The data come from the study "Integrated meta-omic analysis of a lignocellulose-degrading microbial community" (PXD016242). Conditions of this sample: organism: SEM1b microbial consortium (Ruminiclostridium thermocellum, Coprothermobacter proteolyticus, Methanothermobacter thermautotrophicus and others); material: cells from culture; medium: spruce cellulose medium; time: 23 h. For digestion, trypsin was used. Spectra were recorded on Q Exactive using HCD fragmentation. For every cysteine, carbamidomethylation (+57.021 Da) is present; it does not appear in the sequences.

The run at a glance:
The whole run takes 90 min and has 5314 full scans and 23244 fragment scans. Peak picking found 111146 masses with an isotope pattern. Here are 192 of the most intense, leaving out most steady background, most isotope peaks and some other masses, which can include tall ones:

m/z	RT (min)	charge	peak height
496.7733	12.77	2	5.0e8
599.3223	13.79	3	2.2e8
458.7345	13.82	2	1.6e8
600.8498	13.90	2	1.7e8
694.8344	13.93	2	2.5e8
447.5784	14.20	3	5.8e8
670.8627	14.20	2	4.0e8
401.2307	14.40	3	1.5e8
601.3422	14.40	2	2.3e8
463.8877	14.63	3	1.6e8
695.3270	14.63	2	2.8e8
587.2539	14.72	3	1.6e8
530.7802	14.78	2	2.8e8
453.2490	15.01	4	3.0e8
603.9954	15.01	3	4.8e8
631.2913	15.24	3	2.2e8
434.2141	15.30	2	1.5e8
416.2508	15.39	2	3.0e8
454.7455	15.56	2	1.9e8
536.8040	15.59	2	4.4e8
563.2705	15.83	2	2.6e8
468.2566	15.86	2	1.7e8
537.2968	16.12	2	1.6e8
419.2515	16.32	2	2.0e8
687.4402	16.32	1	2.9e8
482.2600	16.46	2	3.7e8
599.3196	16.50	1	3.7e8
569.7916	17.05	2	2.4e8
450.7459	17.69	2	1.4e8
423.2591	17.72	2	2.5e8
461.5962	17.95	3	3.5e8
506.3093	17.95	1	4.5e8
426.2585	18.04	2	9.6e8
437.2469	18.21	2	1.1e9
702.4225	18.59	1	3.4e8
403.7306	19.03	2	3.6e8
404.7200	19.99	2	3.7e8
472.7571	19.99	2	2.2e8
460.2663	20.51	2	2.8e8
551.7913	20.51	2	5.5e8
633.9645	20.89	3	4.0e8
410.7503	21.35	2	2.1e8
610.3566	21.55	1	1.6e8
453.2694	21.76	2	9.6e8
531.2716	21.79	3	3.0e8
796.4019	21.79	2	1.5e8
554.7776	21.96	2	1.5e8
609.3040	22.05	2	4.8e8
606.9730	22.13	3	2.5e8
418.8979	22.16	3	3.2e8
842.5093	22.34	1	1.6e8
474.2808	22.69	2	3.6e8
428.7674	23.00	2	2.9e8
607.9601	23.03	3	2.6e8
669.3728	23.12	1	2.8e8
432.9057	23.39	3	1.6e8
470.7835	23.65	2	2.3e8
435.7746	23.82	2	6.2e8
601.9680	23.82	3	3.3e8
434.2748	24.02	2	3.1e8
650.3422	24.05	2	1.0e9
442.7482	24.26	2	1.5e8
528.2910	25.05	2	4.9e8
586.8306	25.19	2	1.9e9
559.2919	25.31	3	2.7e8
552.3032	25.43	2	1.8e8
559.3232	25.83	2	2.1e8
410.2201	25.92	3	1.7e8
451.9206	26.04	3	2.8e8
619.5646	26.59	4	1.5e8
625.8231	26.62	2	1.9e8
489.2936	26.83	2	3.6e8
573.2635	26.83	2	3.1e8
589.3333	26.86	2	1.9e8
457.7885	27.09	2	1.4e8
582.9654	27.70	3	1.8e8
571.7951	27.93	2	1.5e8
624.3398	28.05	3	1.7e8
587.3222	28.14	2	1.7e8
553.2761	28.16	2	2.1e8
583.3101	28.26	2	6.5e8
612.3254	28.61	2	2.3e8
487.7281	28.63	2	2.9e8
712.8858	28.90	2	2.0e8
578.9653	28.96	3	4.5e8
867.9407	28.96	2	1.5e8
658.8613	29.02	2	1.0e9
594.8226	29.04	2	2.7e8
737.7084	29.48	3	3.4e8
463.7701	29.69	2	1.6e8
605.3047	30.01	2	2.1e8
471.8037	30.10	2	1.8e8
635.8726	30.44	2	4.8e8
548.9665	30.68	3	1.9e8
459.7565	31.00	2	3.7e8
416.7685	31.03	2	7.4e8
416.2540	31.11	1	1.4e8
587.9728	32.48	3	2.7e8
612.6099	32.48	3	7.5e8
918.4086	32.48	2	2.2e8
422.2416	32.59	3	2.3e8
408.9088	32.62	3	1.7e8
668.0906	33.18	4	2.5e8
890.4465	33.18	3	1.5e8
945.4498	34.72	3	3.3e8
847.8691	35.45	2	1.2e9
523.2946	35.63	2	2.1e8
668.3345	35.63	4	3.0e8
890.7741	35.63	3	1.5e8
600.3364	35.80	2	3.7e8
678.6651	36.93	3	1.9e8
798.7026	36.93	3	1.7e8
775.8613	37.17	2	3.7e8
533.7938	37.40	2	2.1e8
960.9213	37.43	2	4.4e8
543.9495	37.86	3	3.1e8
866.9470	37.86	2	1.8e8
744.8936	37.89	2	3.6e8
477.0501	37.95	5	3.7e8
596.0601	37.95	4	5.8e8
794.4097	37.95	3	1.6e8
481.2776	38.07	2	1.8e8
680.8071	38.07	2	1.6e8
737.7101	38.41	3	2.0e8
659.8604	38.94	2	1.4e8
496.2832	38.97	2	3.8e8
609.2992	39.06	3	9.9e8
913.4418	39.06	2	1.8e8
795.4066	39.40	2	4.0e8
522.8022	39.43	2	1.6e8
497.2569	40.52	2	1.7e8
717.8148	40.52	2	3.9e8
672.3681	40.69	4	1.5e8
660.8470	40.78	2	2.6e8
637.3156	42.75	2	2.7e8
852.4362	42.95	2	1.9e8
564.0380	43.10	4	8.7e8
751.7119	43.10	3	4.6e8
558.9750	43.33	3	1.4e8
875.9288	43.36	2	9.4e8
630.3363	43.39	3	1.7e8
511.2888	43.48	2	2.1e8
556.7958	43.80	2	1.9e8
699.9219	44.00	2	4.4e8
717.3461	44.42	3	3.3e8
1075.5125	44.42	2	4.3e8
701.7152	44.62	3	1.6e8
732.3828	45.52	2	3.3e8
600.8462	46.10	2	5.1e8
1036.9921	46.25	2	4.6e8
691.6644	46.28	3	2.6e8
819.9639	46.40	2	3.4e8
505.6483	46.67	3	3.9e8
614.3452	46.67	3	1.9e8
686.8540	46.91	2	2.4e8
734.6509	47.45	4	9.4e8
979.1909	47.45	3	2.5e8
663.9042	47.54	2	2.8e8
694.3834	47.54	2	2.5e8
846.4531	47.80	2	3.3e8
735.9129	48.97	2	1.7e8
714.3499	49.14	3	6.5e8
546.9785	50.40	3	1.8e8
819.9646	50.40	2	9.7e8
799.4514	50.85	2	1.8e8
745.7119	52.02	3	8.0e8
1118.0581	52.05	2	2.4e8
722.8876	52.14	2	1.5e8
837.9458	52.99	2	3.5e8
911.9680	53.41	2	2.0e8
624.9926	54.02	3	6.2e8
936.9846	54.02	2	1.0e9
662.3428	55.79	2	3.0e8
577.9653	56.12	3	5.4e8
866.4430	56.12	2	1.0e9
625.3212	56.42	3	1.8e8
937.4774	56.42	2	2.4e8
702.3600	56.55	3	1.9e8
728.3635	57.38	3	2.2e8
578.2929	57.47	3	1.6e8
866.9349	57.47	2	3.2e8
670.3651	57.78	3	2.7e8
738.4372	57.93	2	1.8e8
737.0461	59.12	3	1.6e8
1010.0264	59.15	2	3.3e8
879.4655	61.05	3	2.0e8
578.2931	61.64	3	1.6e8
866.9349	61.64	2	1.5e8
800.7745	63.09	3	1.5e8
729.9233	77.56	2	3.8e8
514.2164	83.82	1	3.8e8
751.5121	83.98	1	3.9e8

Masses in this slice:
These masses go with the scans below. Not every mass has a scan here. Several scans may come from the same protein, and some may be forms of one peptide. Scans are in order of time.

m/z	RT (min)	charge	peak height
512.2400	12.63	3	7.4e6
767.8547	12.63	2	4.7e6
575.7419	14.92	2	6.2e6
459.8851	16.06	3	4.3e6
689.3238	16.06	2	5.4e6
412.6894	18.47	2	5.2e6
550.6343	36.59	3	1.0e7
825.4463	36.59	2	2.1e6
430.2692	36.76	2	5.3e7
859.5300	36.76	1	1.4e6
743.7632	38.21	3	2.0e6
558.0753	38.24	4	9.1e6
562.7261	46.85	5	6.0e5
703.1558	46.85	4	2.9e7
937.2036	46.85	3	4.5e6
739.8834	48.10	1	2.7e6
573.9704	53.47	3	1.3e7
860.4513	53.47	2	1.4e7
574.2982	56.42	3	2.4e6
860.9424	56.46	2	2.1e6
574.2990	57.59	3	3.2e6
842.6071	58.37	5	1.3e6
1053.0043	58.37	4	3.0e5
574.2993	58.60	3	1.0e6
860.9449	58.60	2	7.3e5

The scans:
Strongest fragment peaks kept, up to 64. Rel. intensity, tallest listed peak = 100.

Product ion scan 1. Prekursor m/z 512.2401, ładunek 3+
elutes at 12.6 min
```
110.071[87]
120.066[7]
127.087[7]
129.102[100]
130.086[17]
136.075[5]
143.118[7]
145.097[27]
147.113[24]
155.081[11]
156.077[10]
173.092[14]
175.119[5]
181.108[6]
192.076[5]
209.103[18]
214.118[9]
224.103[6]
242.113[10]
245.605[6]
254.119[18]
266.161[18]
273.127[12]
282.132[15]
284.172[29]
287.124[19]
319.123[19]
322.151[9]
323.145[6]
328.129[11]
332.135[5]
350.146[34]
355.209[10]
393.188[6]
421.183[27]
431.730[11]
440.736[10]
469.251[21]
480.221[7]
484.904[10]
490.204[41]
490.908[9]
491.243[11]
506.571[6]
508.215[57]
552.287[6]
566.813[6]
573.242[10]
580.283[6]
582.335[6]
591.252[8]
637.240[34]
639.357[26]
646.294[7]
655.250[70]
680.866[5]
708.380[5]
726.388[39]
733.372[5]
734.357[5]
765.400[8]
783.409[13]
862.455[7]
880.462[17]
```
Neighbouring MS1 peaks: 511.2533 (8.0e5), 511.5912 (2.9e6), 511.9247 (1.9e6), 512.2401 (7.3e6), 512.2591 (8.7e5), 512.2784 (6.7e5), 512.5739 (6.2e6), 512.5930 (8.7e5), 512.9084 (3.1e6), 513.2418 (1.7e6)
Rank 1: [-17.0265]-QTHASM[+15.9949]PGSGINAHK
Match probability: 0.99
Protein: Succinyl-diaminopimelate desuccinylase (COPRO5265_0246, B5Y767, Coprothermobacter proteolyticus)
Labelled peaks:
  110.07 imm(H)
  127.09 int. PG-28
  129.10 y1-18
  130.09 y1-17
  147.11 y1
  155.08 int. PG
  181.11 int. HA-28
  209.10 int. HA
  224.10 int. PGS-18
  242.11 int. PGS
  245.61 b5-18^2+
  266.16 y2-18
  284.17 y2
  319.12 b6-18^2+
  322.15 a3
  323.15 int. NAH
  328.13 b6^2+
  332.14 b3-18
  350.15 b3
  355.21 y3
  393.19 a4
  421.18 b4
  431.73 y9-18^2+
  440.74 y9^2+
  469.25 y4
  480.22 a5
  490.20 b5-18
  490.91 prec-64^3+
  491.24 prec-64^3+ M+1
  508.22 b5
  582.34 y5
  591.25 b6-64
  637.24 b6-18
  639.36 y6
  655.25 b6
  708.38 y7-18
  726.39 y7
  765.40 y8-18
  783.41 y8
  862.46 y9-18
  880.46 y9

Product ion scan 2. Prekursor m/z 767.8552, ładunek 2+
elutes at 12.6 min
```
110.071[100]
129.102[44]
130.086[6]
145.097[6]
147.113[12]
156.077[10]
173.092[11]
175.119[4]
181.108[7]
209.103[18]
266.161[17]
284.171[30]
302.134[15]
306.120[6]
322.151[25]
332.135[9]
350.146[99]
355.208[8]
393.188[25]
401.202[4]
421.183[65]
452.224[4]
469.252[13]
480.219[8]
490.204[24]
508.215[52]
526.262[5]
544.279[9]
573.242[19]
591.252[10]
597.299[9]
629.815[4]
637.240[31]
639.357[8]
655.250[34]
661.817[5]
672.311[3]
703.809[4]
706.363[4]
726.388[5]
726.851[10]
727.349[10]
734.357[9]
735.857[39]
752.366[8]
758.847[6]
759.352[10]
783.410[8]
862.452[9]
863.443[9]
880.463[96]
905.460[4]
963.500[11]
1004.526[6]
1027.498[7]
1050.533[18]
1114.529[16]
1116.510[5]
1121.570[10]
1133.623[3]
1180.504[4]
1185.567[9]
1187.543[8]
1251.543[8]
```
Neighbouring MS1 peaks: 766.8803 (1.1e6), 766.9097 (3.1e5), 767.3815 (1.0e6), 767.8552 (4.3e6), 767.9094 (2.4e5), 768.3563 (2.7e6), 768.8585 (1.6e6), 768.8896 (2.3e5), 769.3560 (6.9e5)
Same neutral mass as scan 1, at another charge and at about the same time. The peaks in common include scan 1's y1, y2, y3, y4, y6, y7, y8 and y9.
Rank 1: [-17.0265]-QTHASM[+15.9949]PGSGINAHK
Match probability: 0.99
Protein: Succinyl-diaminopimelate desuccinylase (COPRO5265_0246, B5Y767, Coprothermobacter proteolyticus)
Labelled peaks:
  110.07 imm(H)
  129.10 y1-18
  130.09 y1-17
  147.11 y1
  181.11 int. HA-28
  209.10 int. HA
  266.16 y2-18
  284.17 y2
  322.15 a3
  332.14 b3-18
  350.15 b3
  355.21 y3
  393.19 a4
  421.18 b4
  452.22 y4-17
  469.25 y4
  480.22 a5
  490.20 b5-18
  508.22 b5
  526.26 int. PGSGIN
  591.25 b6-64
  629.82 y13-64^2+
  637.24 b6-18
  639.36 y6
  655.25 b6
  661.82 y13^2+
  726.39 y7
  735.86 prec-64^2+
  758.85 prec-18^2+
  759.35 prec-18^2+ M+1
  783.41 y8
  862.45 y9-18
  863.44 y9-17
  880.46 y9
  963.50 y10-64
  1027.50 y10
  1050.53 y11-64
  1114.53 y11
  1116.51 b12-64
  1121.57 y12-64
  1180.50 b12
  1185.57 y12
  1187.54 b13-64
  1251.54 b13

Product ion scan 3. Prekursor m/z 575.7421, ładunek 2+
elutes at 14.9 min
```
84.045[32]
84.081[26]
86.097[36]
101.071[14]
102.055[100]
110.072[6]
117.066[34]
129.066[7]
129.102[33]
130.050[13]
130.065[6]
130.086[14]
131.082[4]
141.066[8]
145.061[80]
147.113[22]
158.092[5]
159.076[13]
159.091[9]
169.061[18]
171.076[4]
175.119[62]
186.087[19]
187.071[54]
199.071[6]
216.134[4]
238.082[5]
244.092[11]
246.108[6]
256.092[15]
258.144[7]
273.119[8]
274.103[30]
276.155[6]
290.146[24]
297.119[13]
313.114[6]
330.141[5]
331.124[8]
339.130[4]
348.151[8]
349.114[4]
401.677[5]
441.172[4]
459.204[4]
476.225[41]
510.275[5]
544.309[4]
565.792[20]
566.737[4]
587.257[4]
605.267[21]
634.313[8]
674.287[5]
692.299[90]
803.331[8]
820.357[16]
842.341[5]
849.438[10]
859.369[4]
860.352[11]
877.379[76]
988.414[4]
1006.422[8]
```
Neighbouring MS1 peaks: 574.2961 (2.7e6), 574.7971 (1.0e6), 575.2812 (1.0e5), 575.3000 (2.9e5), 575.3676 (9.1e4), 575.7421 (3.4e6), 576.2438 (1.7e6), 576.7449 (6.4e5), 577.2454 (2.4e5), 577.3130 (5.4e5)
Rank 1: SGEGQSEWDR
Match probability: 0.99
Protein: Succinyl-diaminopimelate desuccinylase (COPRO5265_0246, B5Y767, Coprothermobacter proteolyticus)
Labelled peaks:
  84.05 imm(E-18)
  101.07 imm(Q)
  102.06 imm(E)
  117.07 a2
  145.06 b2
  158.09 y1-17
  159.08 int. GE-28
  159.09 imm(W)
  169.06 int. GE-18
  175.12 y1
  186.09 int. GQ
  187.07 int. GE
  244.09 int. GEG
  246.11 a3
  256.09 b3-18
  273.12 y2-17
  274.10 b3
  290.15 y2
  313.11 b4-18
  331.12 b4
  401.68 y6-18^2+
  441.17 b5-18
  476.23 y3
  566.74 prec-18^2+
  587.26 y4-18
  605.27 y4
  674.29 y5-18
  692.30 y5
  803.33 y6-17
  820.36 y6
  859.37 y7-18
  860.35 y7-17
  877.38 y7
  988.41 y8-18
  1006.42 y8

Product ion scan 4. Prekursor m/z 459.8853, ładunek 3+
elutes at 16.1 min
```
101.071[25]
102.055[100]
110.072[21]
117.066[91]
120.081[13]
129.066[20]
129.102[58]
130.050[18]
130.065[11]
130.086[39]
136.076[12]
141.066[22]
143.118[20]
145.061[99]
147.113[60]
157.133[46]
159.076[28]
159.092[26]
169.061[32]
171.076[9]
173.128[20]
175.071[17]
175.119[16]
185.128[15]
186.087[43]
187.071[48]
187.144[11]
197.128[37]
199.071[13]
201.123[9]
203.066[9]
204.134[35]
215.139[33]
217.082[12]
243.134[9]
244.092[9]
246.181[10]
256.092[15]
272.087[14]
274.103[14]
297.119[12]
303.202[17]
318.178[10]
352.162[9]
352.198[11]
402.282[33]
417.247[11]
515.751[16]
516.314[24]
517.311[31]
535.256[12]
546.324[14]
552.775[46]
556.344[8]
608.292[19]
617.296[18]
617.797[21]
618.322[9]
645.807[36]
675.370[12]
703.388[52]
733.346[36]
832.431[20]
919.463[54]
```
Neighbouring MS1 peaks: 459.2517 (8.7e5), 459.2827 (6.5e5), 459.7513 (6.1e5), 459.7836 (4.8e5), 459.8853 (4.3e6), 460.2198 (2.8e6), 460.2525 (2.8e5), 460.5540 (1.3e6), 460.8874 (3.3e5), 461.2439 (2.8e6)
Compared with scan 3, the neutral mass is about 227.16 Da heavier. The peaks in common include scan 3's b2 and b3. Shifted by that mass: scan 3's y1 to 402.28 (y3 here), y2 to 517.31 (y4 here), y3 to 703.39 (y5 here), y4 to 832.43 (y6 here), y5 to 919.46 (y7 here).
Rank 1: SGEGQSEWDRVK
Match probability: 0.99
Protein: Succinyl-diaminopimelate desuccinylase (COPRO5265_0246, B5Y767, Coprothermobacter proteolyticus)
Labelled peaks:
  101.07 imm(Q)
  102.06 imm(E)
  117.07 a2
  129.10 y1-18
  130.09 y1-17
  145.06 b2
  147.11 y1
  159.08 int. GE-28
  159.09 imm(W)
  169.06 int. GE-18
  186.09 int. GQ
  187.07 int. GE
  199.07 int. SE-18
  217.08 int. SE
  244.09 int. GEG
  246.18 y2
  256.09 b3-18
  274.10 b3
  352.20 y5^2+
  402.28 y3
  515.75 y8-17^2+
  517.31 y4
  552.78 y9^2+
  608.29 y10-18^2+
  617.30 y10^2+
  617.80 y10^2+ M+1
  645.81 y11^2+
  703.39 y5
  832.43 y6
  919.46 y7

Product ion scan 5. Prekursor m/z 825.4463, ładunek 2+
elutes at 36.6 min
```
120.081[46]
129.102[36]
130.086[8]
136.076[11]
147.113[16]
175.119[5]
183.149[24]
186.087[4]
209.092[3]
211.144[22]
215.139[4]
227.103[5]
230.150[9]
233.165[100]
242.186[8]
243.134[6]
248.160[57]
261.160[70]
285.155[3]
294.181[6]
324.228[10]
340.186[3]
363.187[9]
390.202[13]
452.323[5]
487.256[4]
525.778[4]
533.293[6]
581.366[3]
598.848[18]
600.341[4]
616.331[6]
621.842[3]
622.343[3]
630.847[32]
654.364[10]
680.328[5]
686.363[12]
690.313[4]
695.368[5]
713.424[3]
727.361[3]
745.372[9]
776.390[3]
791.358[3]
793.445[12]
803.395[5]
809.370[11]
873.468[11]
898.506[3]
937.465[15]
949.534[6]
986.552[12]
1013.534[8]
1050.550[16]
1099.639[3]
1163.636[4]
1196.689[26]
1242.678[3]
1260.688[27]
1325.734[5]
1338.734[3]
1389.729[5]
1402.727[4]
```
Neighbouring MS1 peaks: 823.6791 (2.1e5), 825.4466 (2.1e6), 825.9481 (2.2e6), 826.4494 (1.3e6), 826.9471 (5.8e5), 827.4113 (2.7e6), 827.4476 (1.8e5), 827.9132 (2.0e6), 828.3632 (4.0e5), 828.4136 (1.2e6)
Rank 1: FLEPILKEM[+15.9949]GLDTK
Match probability: 0.99
Protein: Succinyl-diaminopimelate desuccinylase (COPRO5265_0246, B5Y767, Coprothermobacter proteolyticus)
Labelled peaks:
  120.08 imm(F)
  129.10 y1-18
  130.09 y1-17
  147.11 y1
  183.15 int. PI-28
  209.09 int. EP-18
  211.14 int. PI
  215.14 int. LE-28
  227.10 int. EP
  230.15 y2-18
  233.17 a2
  242.19 int. LK
  243.13 int. LE
  248.16 y2
  261.16 b2
  324.23 int. PIL
  340.19 int. LEP
  363.19 y3
  390.20 b3
  452.32 int. PILK
  487.26 b4
  525.78 y9^2+
  533.29 y5
  581.37 int. PILKE
  598.85 y11-64^2+
  600.34 b5
  616.33 y6-64
  621.84 y11-18^2+
  622.34 y11-18^2+ M+1
  630.85 y11^2+
  680.33 y6
  686.36 y12-18^2+
  695.37 y12^2+
  713.42 b6
  745.37 y7-64
  791.36 y7-18
  793.45 prec-64^2+
  809.37 y7
  873.47 y8-64
  937.47 y8
  986.55 y9-64
  1050.55 y9
  1099.64 y10-64
  1163.64 y10
  1196.69 y11-64
  1242.68 y11-18
  1260.69 y11
  1325.73 y12-64
  1338.73 b12-64
  1389.73 y12
  1402.73 b12

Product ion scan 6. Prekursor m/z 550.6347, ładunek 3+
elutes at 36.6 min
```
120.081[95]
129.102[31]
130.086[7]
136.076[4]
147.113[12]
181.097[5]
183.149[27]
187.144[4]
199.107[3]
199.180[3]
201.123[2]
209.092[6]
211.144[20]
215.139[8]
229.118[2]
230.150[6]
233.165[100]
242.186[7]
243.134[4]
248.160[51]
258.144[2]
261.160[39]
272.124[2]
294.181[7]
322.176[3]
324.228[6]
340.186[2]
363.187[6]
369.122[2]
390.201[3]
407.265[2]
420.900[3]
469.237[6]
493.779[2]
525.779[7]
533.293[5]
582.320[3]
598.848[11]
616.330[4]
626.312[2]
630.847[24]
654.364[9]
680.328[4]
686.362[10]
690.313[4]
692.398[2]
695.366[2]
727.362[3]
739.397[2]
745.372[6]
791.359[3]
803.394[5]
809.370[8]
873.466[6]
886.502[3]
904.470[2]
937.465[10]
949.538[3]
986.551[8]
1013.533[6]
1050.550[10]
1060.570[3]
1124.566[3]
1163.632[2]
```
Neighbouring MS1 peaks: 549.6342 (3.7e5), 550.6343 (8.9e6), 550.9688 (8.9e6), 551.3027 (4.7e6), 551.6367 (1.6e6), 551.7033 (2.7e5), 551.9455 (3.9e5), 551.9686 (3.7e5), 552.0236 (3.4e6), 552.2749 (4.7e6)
Same neutral mass as scan 5, in a different charge state and at about the same time. Shared peaks include scan 5's y6, y7, y8, y9, y9^2+, y10, y11^2+ and y12^2+.
Rank 1: FLEPILKEM[+15.9949]GLDTK
Match probability: 0.99
Protein: Succinyl-diaminopimelate desuccinylase (COPRO5265_0246, B5Y767, Coprothermobacter proteolyticus)
Labelled peaks:
  120.08 imm(F)
  129.10 y1-18
  130.09 y1-17
  147.11 y1
  183.15 int. PI-28
  201.12 int. LD-28
  211.14 int. PI
  215.14 int. LE-28
  229.12 int. LD
  230.15 y2-18
  233.17 a2
  242.19 int. LK
  243.13 int. LE
  248.16 y2
  258.14 y5-18^2+
  261.16 b2
  322.18 int. LEP-18
  324.23 int. PIL
  340.19 int. LEP
  363.19 y3
  390.20 b3
  420.90 y11^3+
  469.24 y8^2+
  493.78 y9-64^2+
  525.78 y9^2+
  533.29 y5
  582.32 y10^2+
  598.85 y11-64^2+
  616.33 y6-64
  630.85 y11^2+
  680.33 y6
  686.36 y12-18^2+
  695.37 y12^2+
  745.37 y7-64
  791.36 y7-18
  809.37 y7
  873.47 y8-64
  937.47 y8
  986.55 y9-64
  1050.55 y9
  1163.63 y10

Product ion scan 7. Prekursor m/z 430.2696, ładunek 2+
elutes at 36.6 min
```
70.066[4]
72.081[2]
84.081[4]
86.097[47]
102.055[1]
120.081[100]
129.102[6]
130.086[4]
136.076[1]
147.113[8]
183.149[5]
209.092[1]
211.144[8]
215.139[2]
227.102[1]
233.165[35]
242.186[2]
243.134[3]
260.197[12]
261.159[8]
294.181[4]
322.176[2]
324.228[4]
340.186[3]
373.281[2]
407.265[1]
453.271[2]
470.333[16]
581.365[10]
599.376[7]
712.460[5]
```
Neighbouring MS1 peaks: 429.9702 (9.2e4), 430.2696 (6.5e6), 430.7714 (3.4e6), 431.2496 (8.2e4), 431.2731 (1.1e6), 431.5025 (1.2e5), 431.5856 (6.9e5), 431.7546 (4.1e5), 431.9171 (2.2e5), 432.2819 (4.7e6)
Against scan 5, the neutral mass is about 790.35 Da lighter. Shared peaks include scan 5's b2 and y1. Moved by the same mass: scan 5's y9 to 260.20 (y2 here), y10 to 373.28 (y3 here), y11 to 470.33 (y4 here), y12 to 599.38 (y5 here).
Rank 1: FLEPILK
Match probability: 0.99
Protein: Succinyl-diaminopimelate desuccinylase (COPRO5265_0246, B5Y767, Coprothermobacter proteolyticus)
Labelled peaks:
  70.07 imm(P)
  84.08 imm(K-17)
  86.10 imm(L/I)
  102.06 imm(E)
  120.08 imm(F)
  129.10 y1-18
  130.09 y1-17
  147.11 y1
  183.15 int. PI-28
  209.09 int. EP-18
  211.14 int. PI
  215.14 int. LE-28
  227.10 int. EP
  233.17 a2
  242.19 y2-18
  243.13 int. LE
  260.20 y2
  261.16 b2
  322.18 int. LEP-18
  324.23 int. PIL
  340.19 int. LEP
  373.28 y3
  453.27 int. LEPI
  470.33 y4
  581.37 y5-18
  599.38 y5
  712.46 y6

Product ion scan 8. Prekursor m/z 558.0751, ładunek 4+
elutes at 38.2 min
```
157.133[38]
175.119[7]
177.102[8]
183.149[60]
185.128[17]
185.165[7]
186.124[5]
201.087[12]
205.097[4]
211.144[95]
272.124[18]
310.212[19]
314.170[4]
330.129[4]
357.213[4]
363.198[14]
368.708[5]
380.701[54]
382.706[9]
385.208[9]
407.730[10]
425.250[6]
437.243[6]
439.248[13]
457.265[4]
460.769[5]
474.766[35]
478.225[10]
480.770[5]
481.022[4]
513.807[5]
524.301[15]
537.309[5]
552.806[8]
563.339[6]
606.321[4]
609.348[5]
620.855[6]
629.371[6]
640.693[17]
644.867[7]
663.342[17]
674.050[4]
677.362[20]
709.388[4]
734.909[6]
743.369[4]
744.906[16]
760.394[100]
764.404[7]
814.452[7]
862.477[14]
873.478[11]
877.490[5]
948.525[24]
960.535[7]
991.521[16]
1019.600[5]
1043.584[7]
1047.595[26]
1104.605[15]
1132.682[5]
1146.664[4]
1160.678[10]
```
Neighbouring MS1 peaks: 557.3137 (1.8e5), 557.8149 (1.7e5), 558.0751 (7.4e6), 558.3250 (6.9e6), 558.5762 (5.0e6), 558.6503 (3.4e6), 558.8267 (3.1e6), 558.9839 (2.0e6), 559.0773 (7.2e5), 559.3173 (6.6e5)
Rank 1: PLVPEGRPNLLAVLPGKDTSR
Match probability: 0.99
Protein: Succinyl-diaminopimelate desuccinylase (COPRO5265_0246, B5Y767, Coprothermobacter proteolyticus)
Labelled peaks:
  157.13 int. LA-28
  175.12 y1
  183.15 a2
  185.13 int. LA
  186.12 int. GK
  211.14 b2
  310.21 b3
  363.20 y3
  380.70 y7^2+
  437.24 y8^2+
  478.23 y4
  480.77 b9^2+
  537.31 b10^2+
  606.32 y5
  620.86 b12-17^2+
  629.37 b12^2+
  640.69 y18^3+
  663.34 y6
  743.37 y7-17
  760.39 y7
  873.48 y8
  1043.58 y10

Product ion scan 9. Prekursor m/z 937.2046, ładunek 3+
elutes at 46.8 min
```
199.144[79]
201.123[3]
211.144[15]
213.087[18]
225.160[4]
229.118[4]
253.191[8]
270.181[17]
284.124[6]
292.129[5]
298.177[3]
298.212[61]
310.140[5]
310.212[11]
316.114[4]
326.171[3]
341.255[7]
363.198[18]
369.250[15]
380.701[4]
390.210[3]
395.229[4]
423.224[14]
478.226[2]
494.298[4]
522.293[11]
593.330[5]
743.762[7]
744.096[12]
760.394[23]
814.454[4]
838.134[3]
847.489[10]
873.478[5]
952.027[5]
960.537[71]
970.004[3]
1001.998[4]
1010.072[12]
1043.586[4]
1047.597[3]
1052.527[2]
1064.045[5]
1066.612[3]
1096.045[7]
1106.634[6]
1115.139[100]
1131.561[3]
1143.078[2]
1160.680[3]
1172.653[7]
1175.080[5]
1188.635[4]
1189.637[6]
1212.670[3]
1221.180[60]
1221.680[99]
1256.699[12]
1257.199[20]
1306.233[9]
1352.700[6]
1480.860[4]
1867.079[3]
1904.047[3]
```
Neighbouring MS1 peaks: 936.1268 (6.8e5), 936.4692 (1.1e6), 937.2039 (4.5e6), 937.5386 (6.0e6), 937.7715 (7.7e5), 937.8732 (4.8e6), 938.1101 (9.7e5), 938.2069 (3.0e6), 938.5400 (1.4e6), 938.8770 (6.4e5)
Against scan 8, the neutral mass is about 580.32 Da heavier. Shared peaks include that scan's y3, y4, y7, y7^2+, y8 and y10.
Rank 1: VVVAPDPLVPEGRPNLLAVLPGKDTSR
Match probability: 0.99
Protein: Succinyl-diaminopimelate desuccinylase (COPRO5265_0246, B5Y767, Coprothermobacter proteolyticus)
Labelled peaks:
  199.14 b2
  211.14 int. PL
  213.09 int. PD
  270.18 int. VVA
  284.12 int. APD
  298.21 b3
  310.14 int. PDP
  310.21 int. PLV
  326.17 int. DPL
  341.26 a4
  363.20 y3
  369.25 b4
  380.70 y7^2+
  423.22 int. PDPL
  478.23 y4
  522.29 y10^2+
  593.33 int. PLVPEG
  760.39 y7
  838.13 y24^3+
  847.49 y16^2+
  873.48 y8
  952.03 y18-17^2+
  960.54 y18^2+
  1010.07 y19^2+
  1043.59 y10
  1066.61 y20^2+
  1106.63 y21-17^2+
  1115.14 y21^2+
  1172.65 y22^2+
  1212.67 y23-17^2+
  1221.18 y23^2+
  1221.68 y23^2+ M+1
  1256.70 y24^2+
  1257.20 y24^2+ M+1
  1306.23 y25^2+
  1480.86 y14

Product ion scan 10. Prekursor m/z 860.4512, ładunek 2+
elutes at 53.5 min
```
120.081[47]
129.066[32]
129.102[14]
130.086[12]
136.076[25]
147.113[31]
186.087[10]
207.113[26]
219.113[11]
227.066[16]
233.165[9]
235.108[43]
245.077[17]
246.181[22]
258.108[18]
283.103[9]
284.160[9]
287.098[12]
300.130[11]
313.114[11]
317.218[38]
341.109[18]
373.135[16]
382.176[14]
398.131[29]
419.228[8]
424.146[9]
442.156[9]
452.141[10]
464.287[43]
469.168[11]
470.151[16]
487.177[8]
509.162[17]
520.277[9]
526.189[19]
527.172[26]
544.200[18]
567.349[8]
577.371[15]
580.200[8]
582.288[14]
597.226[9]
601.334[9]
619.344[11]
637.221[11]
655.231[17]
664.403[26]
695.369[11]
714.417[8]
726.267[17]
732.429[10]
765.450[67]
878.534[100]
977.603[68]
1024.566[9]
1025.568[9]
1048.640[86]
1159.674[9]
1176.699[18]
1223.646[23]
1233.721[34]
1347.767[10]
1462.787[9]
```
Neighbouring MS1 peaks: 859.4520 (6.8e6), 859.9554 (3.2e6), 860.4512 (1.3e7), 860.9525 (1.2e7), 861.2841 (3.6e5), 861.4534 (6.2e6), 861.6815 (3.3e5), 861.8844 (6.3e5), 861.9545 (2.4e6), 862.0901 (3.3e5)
Rank 1: GAEDNGQAVITSLFAVK
Match probability: 0.99
Protein: Succinyl-diaminopimelate desuccinylase (COPRO5265_0246, B5Y767, Coprothermobacter proteolyticus)
Labelled peaks:
  120.08 imm(F)
  129.07 b2
  129.10 y1-18
  130.09 y1-17
  147.11 y1
  186.09 int. GQ
  219.11 int. FA
  227.07 int. ED-18
  245.08 int. ED
  246.18 y2
  258.11 b3
  287.10 int. DNG
  300.13 int. NGQ
  317.22 y3
  373.14 b4
  419.23 int. SLFA
  464.29 y4
  469.17 b5-18
  470.15 b5-17
  487.18 b5
  526.19 b6-18
  527.17 b6-17
  544.20 b6
  577.37 y5
  655.23 b7-17
  664.40 y6
  726.27 b8-17
  765.45 y7
  878.53 y8
  977.60 y9
  1048.64 y10
  1159.67 y11-17
  1176.70 y11
  1233.72 y12
  1347.77 y13
  1462.79 y14

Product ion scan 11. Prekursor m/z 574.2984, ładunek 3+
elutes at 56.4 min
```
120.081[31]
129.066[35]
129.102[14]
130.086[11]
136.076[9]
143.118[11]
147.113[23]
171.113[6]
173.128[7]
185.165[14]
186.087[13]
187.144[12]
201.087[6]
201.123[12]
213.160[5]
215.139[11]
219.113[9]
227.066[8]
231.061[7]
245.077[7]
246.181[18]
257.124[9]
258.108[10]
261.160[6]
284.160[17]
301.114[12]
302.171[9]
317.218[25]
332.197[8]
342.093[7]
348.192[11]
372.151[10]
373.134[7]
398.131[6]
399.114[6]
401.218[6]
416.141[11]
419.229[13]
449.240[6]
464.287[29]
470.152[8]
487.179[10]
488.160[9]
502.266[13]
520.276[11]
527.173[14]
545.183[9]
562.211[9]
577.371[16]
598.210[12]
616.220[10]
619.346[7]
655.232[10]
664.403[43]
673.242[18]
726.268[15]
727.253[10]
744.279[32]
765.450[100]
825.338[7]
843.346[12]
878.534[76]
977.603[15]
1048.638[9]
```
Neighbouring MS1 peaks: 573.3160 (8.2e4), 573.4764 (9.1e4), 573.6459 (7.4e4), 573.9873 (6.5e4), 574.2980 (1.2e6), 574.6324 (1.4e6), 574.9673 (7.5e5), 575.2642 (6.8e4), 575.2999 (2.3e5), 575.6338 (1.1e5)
Relative to scan 10, this peptide measures about 0.99 Da heavier. Shared peaks include that scan's y3, y4, y5, y6, y7, y8, y9 and y10. Moved by the same mass: that scan's b5 to 488.16, b6 to 545.18.
Rank 1: GAEDN[+0.9840]GQAVITSLFAVK
Match probability: 0.95
Protein: Succinyl-diaminopimelate desuccinylase (COPRO5265_0246, B5Y767, Coprothermobacter proteolyticus)
Labelled peaks:
  120.08 imm(F)
  129.07 b2
  129.10 y1-18
  130.09 y1-17
  143.12 int. AV-28
  147.11 y1
  171.11 int. AV
  173.13 int. SL-28
  185.17 int. VI-28
  186.09 int. GQ
  187.14 int. IT-28
  201.09 int. AE
  201.12 int. SL
  213.16 int. VI
  215.14 int. IT
  219.11 int. FA
  227.07 int. ED-18
  231.06 int. DN[+0.9840]
  245.08 int. ED
  246.18 y2
  257.12 int. GQA
  258.11 b3
  261.16 int. LF
  284.16 int. ITS-18
  301.11 int. N[+0.9840]GQ
  302.17 int. ITS
  317.22 y3
  332.20 int. LFA
  348.19 int. SLF
  372.15 int. N[+0.9840]GQA
  373.13 b4
  416.14 int. DN[+0.9840]GQ
  419.23 int. SLFA
  449.24 int. TSLF
  464.29 y4
  470.15 b5-18
  488.16 b5
  527.17 b6-18
  545.18 b6
  577.37 y5
  655.23 b7-18
  664.40 y6
  673.24 b7
  726.27 b8-18
  727.25 b8-17
  744.28 b8
  765.45 y7
  825.34 b9-18
  843.35 b9
  878.53 y8
  977.60 y9
  1048.64 y10

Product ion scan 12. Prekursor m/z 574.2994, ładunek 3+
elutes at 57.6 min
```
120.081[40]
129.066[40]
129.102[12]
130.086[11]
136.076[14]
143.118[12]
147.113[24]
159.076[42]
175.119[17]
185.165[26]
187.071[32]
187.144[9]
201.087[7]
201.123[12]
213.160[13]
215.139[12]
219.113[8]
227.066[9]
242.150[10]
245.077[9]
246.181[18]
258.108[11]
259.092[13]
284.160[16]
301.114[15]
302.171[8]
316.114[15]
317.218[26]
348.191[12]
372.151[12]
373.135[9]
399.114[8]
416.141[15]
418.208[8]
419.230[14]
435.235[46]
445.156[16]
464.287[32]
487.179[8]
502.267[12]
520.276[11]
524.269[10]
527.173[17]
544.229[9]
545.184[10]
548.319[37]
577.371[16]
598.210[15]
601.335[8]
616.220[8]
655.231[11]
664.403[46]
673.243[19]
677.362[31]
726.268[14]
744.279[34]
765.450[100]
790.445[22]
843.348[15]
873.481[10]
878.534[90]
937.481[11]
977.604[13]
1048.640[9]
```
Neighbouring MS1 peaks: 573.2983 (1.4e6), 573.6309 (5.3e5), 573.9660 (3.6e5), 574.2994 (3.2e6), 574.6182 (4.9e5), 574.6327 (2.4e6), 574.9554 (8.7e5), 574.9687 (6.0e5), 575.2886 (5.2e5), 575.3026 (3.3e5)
The same precursor as scan 11. Shared peaks include that scan's y3, y4, y5, y6, y7, y8, y9 and y10.
Rank 1: GAEDN[+0.9840]GQAVITSLFAVK
Match probability: 0.65
Could also be: GAEDNGQ[+0.9840]AVITSLFAVK (0.20)
Protein: Succinyl-diaminopimelate desuccinylase (COPRO5265_0246, B5Y767, Coprothermobacter proteolyticus)
Labelled peaks under the best match:
  120.08 imm(F)
  129.07 b2
  129.10 y1-18
  130.09 y1-17
  147.11 y1
  185.17 int. VI-28
  187.14 int. IT-28
  201.09 int. AE
  201.12 int. SL
  213.16 int. VI
  215.14 int. IT
  219.11 int. FA
  227.07 int. ED-18
  245.08 int. ED
  246.18 y2
  258.11 b3
  284.16 int. ITS-18
  301.11 int. N[+0.9840]GQ
  302.17 int. ITS
  316.11 int. AED
  317.22 y3
  348.19 int. SLF
  372.15 int. N[+0.9840]GQA
  373.14 b4
  416.14 int. DN[+0.9840]GQ
  419.23 int. SLFA
  464.29 y4
  527.17 b6-18
  545.18 b6
  577.37 y5
  655.23 b7-18
  664.40 y6
  673.24 b7
  726.27 b8-18
  744.28 b8
  765.45 y7
  843.35 b9
  878.53 y8
  977.60 y9
  1048.64 y10

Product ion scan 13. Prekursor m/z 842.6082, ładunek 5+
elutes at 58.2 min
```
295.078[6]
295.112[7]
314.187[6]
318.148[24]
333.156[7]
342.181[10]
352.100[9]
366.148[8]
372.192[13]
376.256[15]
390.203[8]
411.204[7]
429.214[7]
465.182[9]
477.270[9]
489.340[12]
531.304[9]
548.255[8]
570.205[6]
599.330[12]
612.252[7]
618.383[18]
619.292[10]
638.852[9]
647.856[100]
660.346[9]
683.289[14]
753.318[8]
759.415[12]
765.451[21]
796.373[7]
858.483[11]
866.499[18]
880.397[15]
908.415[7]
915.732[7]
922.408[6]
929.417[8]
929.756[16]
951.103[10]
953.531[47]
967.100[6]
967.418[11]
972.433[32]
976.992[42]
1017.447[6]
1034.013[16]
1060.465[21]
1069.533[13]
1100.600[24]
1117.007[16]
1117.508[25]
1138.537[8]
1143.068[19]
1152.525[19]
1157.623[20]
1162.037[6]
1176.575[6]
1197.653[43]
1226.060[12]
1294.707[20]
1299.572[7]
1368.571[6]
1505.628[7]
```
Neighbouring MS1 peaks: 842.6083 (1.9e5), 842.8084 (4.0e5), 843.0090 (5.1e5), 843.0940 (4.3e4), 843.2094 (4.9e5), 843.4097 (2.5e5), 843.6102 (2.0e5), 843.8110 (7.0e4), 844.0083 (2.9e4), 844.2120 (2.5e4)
Rank 1: IGM[+15.9949]M[+15.9949]FALSVDEALHDNFSDRDELFEPPFSTFEITKK
Match probability: 0.90
Protein: Succinyl-diaminopimelate desuccinylase (COPRO5265_0246, B5Y767, Coprothermobacter proteolyticus)
Labelled peaks:
  295.08 int. M[+15.9949]M[+15.9949]
  295.11 int. M[+15.9949]F
  318.15 b3
  342.18 int. PPF
  352.10 int. GM[+15.9949]M[+15.9949]
  366.15 int. M[+15.9949]FA
  372.19 int. ELF-18
  376.26 y3
  390.20 int. ELF
  429.21 int. PPFS
  465.18 b4
  477.27 y8^2+
  489.34 y4
  548.26 b5-64
  599.33 y10^2+
  612.25 b5
  618.38 y5
  619.29 b6-64
  638.85 y11-18^2+
  647.86 y11^2+
  683.29 b6
  765.45 y6
  796.37 b7
  866.50 y7
  880.40 b23^3+
  929.42 b24^3+
  929.76 b24^3+ M+1
  953.53 y8
  972.43 b25^3+
  1100.60 y9
  1138.54 y29^3+
  1197.65 y10
  1294.71 y11

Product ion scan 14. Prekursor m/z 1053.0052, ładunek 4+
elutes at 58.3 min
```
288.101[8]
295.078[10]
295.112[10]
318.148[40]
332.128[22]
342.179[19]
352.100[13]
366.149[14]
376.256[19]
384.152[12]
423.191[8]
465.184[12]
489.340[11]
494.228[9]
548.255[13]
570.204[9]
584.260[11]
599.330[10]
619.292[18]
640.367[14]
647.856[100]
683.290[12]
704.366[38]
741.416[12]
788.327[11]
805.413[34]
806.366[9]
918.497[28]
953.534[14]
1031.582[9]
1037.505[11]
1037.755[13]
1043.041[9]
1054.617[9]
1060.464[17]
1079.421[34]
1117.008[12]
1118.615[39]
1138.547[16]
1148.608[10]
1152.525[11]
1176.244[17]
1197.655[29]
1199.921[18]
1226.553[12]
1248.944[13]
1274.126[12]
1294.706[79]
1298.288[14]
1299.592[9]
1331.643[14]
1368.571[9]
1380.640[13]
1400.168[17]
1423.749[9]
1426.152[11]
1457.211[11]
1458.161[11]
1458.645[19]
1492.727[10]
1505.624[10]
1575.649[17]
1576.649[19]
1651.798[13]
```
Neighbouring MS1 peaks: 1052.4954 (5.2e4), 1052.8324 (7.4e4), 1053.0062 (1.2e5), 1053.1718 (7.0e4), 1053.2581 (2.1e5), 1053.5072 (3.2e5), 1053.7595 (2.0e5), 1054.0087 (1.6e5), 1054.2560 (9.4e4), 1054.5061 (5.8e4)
Same neutral mass as scan 13, in a different charge state and at about the same time. Shared peaks include that scan's y3, y4, y8, y10, y10^2+, y11, y11^2+ and y29^3+.
Rank 1: IGM[+15.9949]M[+15.9949]FALSVDEALHDNFSDRDELFEPPFSTFEITKK
Match probability: 0.90
Protein: Succinyl-diaminopimelate desuccinylase (COPRO5265_0246, B5Y767, Coprothermobacter proteolyticus)
Labelled peaks:
  295.08 int. M[+15.9949]M[+15.9949]
  295.11 int. M[+15.9949]F
  318.15 b3
  342.18 int. PPF
  352.10 int. GM[+15.9949]M[+15.9949]
  366.15 int. M[+15.9949]FA
  376.26 y3
  465.18 b4
  489.34 y4
  548.26 b5-64
  599.33 y10^2+
  619.29 b6-64
  647.86 y11^2+
  683.29 b6
  953.53 y8
  1138.55 y29^3+
  1176.24 y30^3+
  1197.66 y10
  1199.92 y31^3+
  1226.55 b11
  1248.94 y32^3+
  1274.13 y21^2+
  1294.71 y11
  1331.64 y22^2+
  1400.17 y23^2+
  1423.75 y12
  1458.16 b25^2+

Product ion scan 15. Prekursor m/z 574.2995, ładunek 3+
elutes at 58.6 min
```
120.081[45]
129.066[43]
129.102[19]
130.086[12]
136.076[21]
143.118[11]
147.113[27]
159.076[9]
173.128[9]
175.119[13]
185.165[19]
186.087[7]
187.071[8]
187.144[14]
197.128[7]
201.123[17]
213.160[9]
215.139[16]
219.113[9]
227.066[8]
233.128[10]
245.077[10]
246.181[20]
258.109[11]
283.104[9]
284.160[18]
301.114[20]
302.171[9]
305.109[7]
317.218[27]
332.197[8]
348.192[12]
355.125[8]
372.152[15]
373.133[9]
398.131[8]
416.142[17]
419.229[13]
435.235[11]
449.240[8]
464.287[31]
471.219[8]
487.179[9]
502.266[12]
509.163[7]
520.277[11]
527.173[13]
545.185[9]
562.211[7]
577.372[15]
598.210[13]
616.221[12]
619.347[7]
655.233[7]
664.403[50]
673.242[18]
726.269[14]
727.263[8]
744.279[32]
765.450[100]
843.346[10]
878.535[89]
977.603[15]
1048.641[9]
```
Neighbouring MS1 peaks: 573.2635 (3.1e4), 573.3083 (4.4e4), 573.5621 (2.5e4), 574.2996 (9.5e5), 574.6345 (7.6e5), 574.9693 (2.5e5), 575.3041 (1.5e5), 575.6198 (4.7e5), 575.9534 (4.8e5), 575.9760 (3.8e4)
Same precursor as scan 11, but 2 min later. Recurring here: scan 11's y3, y4, y5, y6, y7, y8, y9 and y10.
Rank 1: GAEDN[+0.9840]GQAVITSLFAVK
Match probability: 0.70
Could also be: GAEDNGQ[+0.9840]AVITSLFAVK (0.15)
Protein: Succinyl-diaminopimelate desuccinylase (COPRO5265_0246, B5Y767, Coprothermobacter proteolyticus)
Labelled peaks under the best match:
  120.08 imm(F)
  129.07 b2
  129.10 y1-18
  130.09 y1-17
  147.11 y1
  173.13 int. SL-28
  185.17 int. VI-28
  186.09 int. GQ
  187.14 int. IT-28
  197.13 int. IT-18
  201.12 int. SL
  213.16 int. VI
  215.14 int. IT
  219.11 int. FA
  227.07 int. ED-18
  245.08 int. ED
  246.18 y2
  258.11 b3
  284.16 int. ITS-18
  301.11 int. N[+0.9840]GQ
  302.17 int. ITS
  317.22 y3
  332.20 int. LFA
  348.19 int. SLF
  355.13 b4-18
  372.15 int. N[+0.9840]GQA
  373.13 b4
  416.14 int. DN[+0.9840]GQ
  419.23 int. SLFA
  449.24 int. TSLF
  464.29 y4
  527.17 b6-18
  545.19 b6
  577.37 y5
  655.23 b7-18
  664.40 y6
  673.24 b7
  726.27 b8-18
  744.28 b8
  765.45 y7
  843.35 b9
  878.54 y8
  977.60 y9
  1048.64 y10

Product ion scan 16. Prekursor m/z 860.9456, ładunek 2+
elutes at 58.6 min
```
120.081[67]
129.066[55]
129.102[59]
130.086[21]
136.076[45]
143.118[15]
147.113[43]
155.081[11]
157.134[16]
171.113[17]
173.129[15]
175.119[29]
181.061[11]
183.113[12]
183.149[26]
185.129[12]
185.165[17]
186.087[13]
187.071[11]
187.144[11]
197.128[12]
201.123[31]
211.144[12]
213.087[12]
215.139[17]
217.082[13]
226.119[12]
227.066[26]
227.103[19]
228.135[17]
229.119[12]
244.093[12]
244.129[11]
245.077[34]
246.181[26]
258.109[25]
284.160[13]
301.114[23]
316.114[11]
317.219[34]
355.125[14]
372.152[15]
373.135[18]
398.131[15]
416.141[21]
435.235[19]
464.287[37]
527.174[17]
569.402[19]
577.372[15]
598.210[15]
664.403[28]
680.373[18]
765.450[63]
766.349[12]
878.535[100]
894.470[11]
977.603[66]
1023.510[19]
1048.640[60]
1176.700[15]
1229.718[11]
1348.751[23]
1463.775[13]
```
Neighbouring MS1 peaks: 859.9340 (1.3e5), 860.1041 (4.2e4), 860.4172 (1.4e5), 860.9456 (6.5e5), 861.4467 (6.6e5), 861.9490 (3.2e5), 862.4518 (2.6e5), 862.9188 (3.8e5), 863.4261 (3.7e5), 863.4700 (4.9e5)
Same neutral mass as scan 11, at another charge, but 2 min later. The peaks in common include scan 11's y3, y4, y5, y6, y7, y8, y9 and y10.
Rank 1: GAEDN[+0.9840]GQAVITSLFAVK
Match probability: 0.95
Protein: Succinyl-diaminopimelate desuccinylase (COPRO5265_0246, B5Y767, Coprothermobacter proteolyticus)
Labelled peaks:
  120.08 imm(F)
  129.07 b2
  129.10 y1-18
  130.09 y1-17
  143.12 int. AV-28
  147.11 y1
  171.11 int. AV
  173.13 int. SL-28
  183.11 int. SL-18
  186.09 int. GQ
  187.14 int. IT-28
  197.13 int. IT-18
  201.12 int. SL
  215.14 int. IT
  217.08 int. ED-28
  227.07 int. ED-18
  245.08 int. ED
  246.18 y2
  258.11 b3
  301.11 int. N[+0.9840]GQ
  316.11 int. AED
  317.22 y3
  355.13 b4-18
  372.15 int. N[+0.9840]GQA
  373.14 b4
  416.14 int. DN[+0.9840]GQ
  464.29 y4
  527.17 b6-18
  577.37 y5
  664.40 y6
  765.45 y7
  878.54 y8
  977.60 y9
  1048.64 y10
  1176.70 y11
  1348.75 y13
  1463.78 y14

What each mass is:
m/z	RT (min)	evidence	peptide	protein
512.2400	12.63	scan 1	[-17.0265]-QTHASM[+15.9949]PGSGINAHK	Succinyl-diaminopimelate desuccinylase (B5Y767)
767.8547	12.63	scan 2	[-17.0265]-QTHASM[+15.9949]PGSGINAHK	Succinyl-diaminopimelate desuccinylase (B5Y767)
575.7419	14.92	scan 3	SGEGQSEWDR	Succinyl-diaminopimelate desuccinylase (B5Y767)
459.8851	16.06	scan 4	SGEGQSEWDRVK	Succinyl-diaminopimelate desuccinylase (B5Y767)
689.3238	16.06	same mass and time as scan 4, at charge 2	SGEGQSEWDRVK	Succinyl-diaminopimelate desuccinylase (B5Y767)
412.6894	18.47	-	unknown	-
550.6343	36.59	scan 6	FLEPILKEM[+15.9949]GLDTK	Succinyl-diaminopimelate desuccinylase (B5Y767)
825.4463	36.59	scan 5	FLEPILKEM[+15.9949]GLDTK	Succinyl-diaminopimelate desuccinylase (B5Y767)
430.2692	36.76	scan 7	FLEPILK	Succinyl-diaminopimelate desuccinylase (B5Y767)
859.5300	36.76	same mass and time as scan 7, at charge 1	FLEPILK	Succinyl-diaminopimelate desuccinylase (B5Y767)
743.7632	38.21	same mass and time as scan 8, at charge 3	PLVPEGRPNLLAVLPGKDTSR	Succinyl-diaminopimelate desuccinylase (B5Y767)
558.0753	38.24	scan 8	PLVPEGRPNLLAVLPGKDTSR	Succinyl-diaminopimelate desuccinylase (B5Y767)
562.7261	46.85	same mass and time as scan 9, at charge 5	VVVAPDPLVPEGRPNLLAVLPGKDTSR	Succinyl-diaminopimelate desuccinylase (B5Y767)
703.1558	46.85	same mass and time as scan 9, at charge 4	VVVAPDPLVPEGRPNLLAVLPGKDTSR	Succinyl-diaminopimelate desuccinylase (B5Y767)
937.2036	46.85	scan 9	VVVAPDPLVPEGRPNLLAVLPGKDTSR	Succinyl-diaminopimelate desuccinylase (B5Y767)
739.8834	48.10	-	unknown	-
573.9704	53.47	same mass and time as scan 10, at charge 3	GAEDNGQAVITSLFAVK	Succinyl-diaminopimelate desuccinylase (B5Y767)
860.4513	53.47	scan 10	GAEDNGQAVITSLFAVK	Succinyl-diaminopimelate desuccinylase (B5Y767)
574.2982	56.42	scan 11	GAEDN[+0.9840]GQAVITSLFAVK	Succinyl-diaminopimelate desuccinylase (B5Y767)
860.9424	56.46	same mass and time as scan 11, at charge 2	GAEDN[+0.9840]GQAVITSLFAVK	Succinyl-diaminopimelate desuccinylase (B5Y767)
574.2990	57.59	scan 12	GAEDN[+0.9840]GQAVITSLFAVK (site uncertain)	Succinyl-diaminopimelate desuccinylase (B5Y767)
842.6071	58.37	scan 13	IGM[+15.9949]M[+15.9949]FALSVDEALHDNFSDRDELFEPPFSTFEITKK	Succinyl-diaminopimelate desuccinylase (B5Y767)
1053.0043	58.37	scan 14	IGM[+15.9949]M[+15.9949]FALSVDEALHDNFSDRDELFEPPFSTFEITKK	Succinyl-diaminopimelate desuccinylase (B5Y767)
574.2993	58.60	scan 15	GAEDN[+0.9840]GQAVITSLFAVK (site uncertain)	Succinyl-diaminopimelate desuccinylase (B5Y767)
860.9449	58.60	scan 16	GAEDN[+0.9840]GQAVITSLFAVK	Succinyl-diaminopimelate desuccinylase (B5Y767)

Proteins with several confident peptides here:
- Scans 1, 2, 3, 4, 5, 6, 7, 8, 9, 10, 11, 12, 13, 14, 15 and 16: 9 peptides of Succinyl-diaminopimelate desuccinylase (COPRO5265_0246, B5Y767, Coprothermobacter proteolyticus). These scans cover residues 32-84, 121-137 and 212-262 of its 406 residues.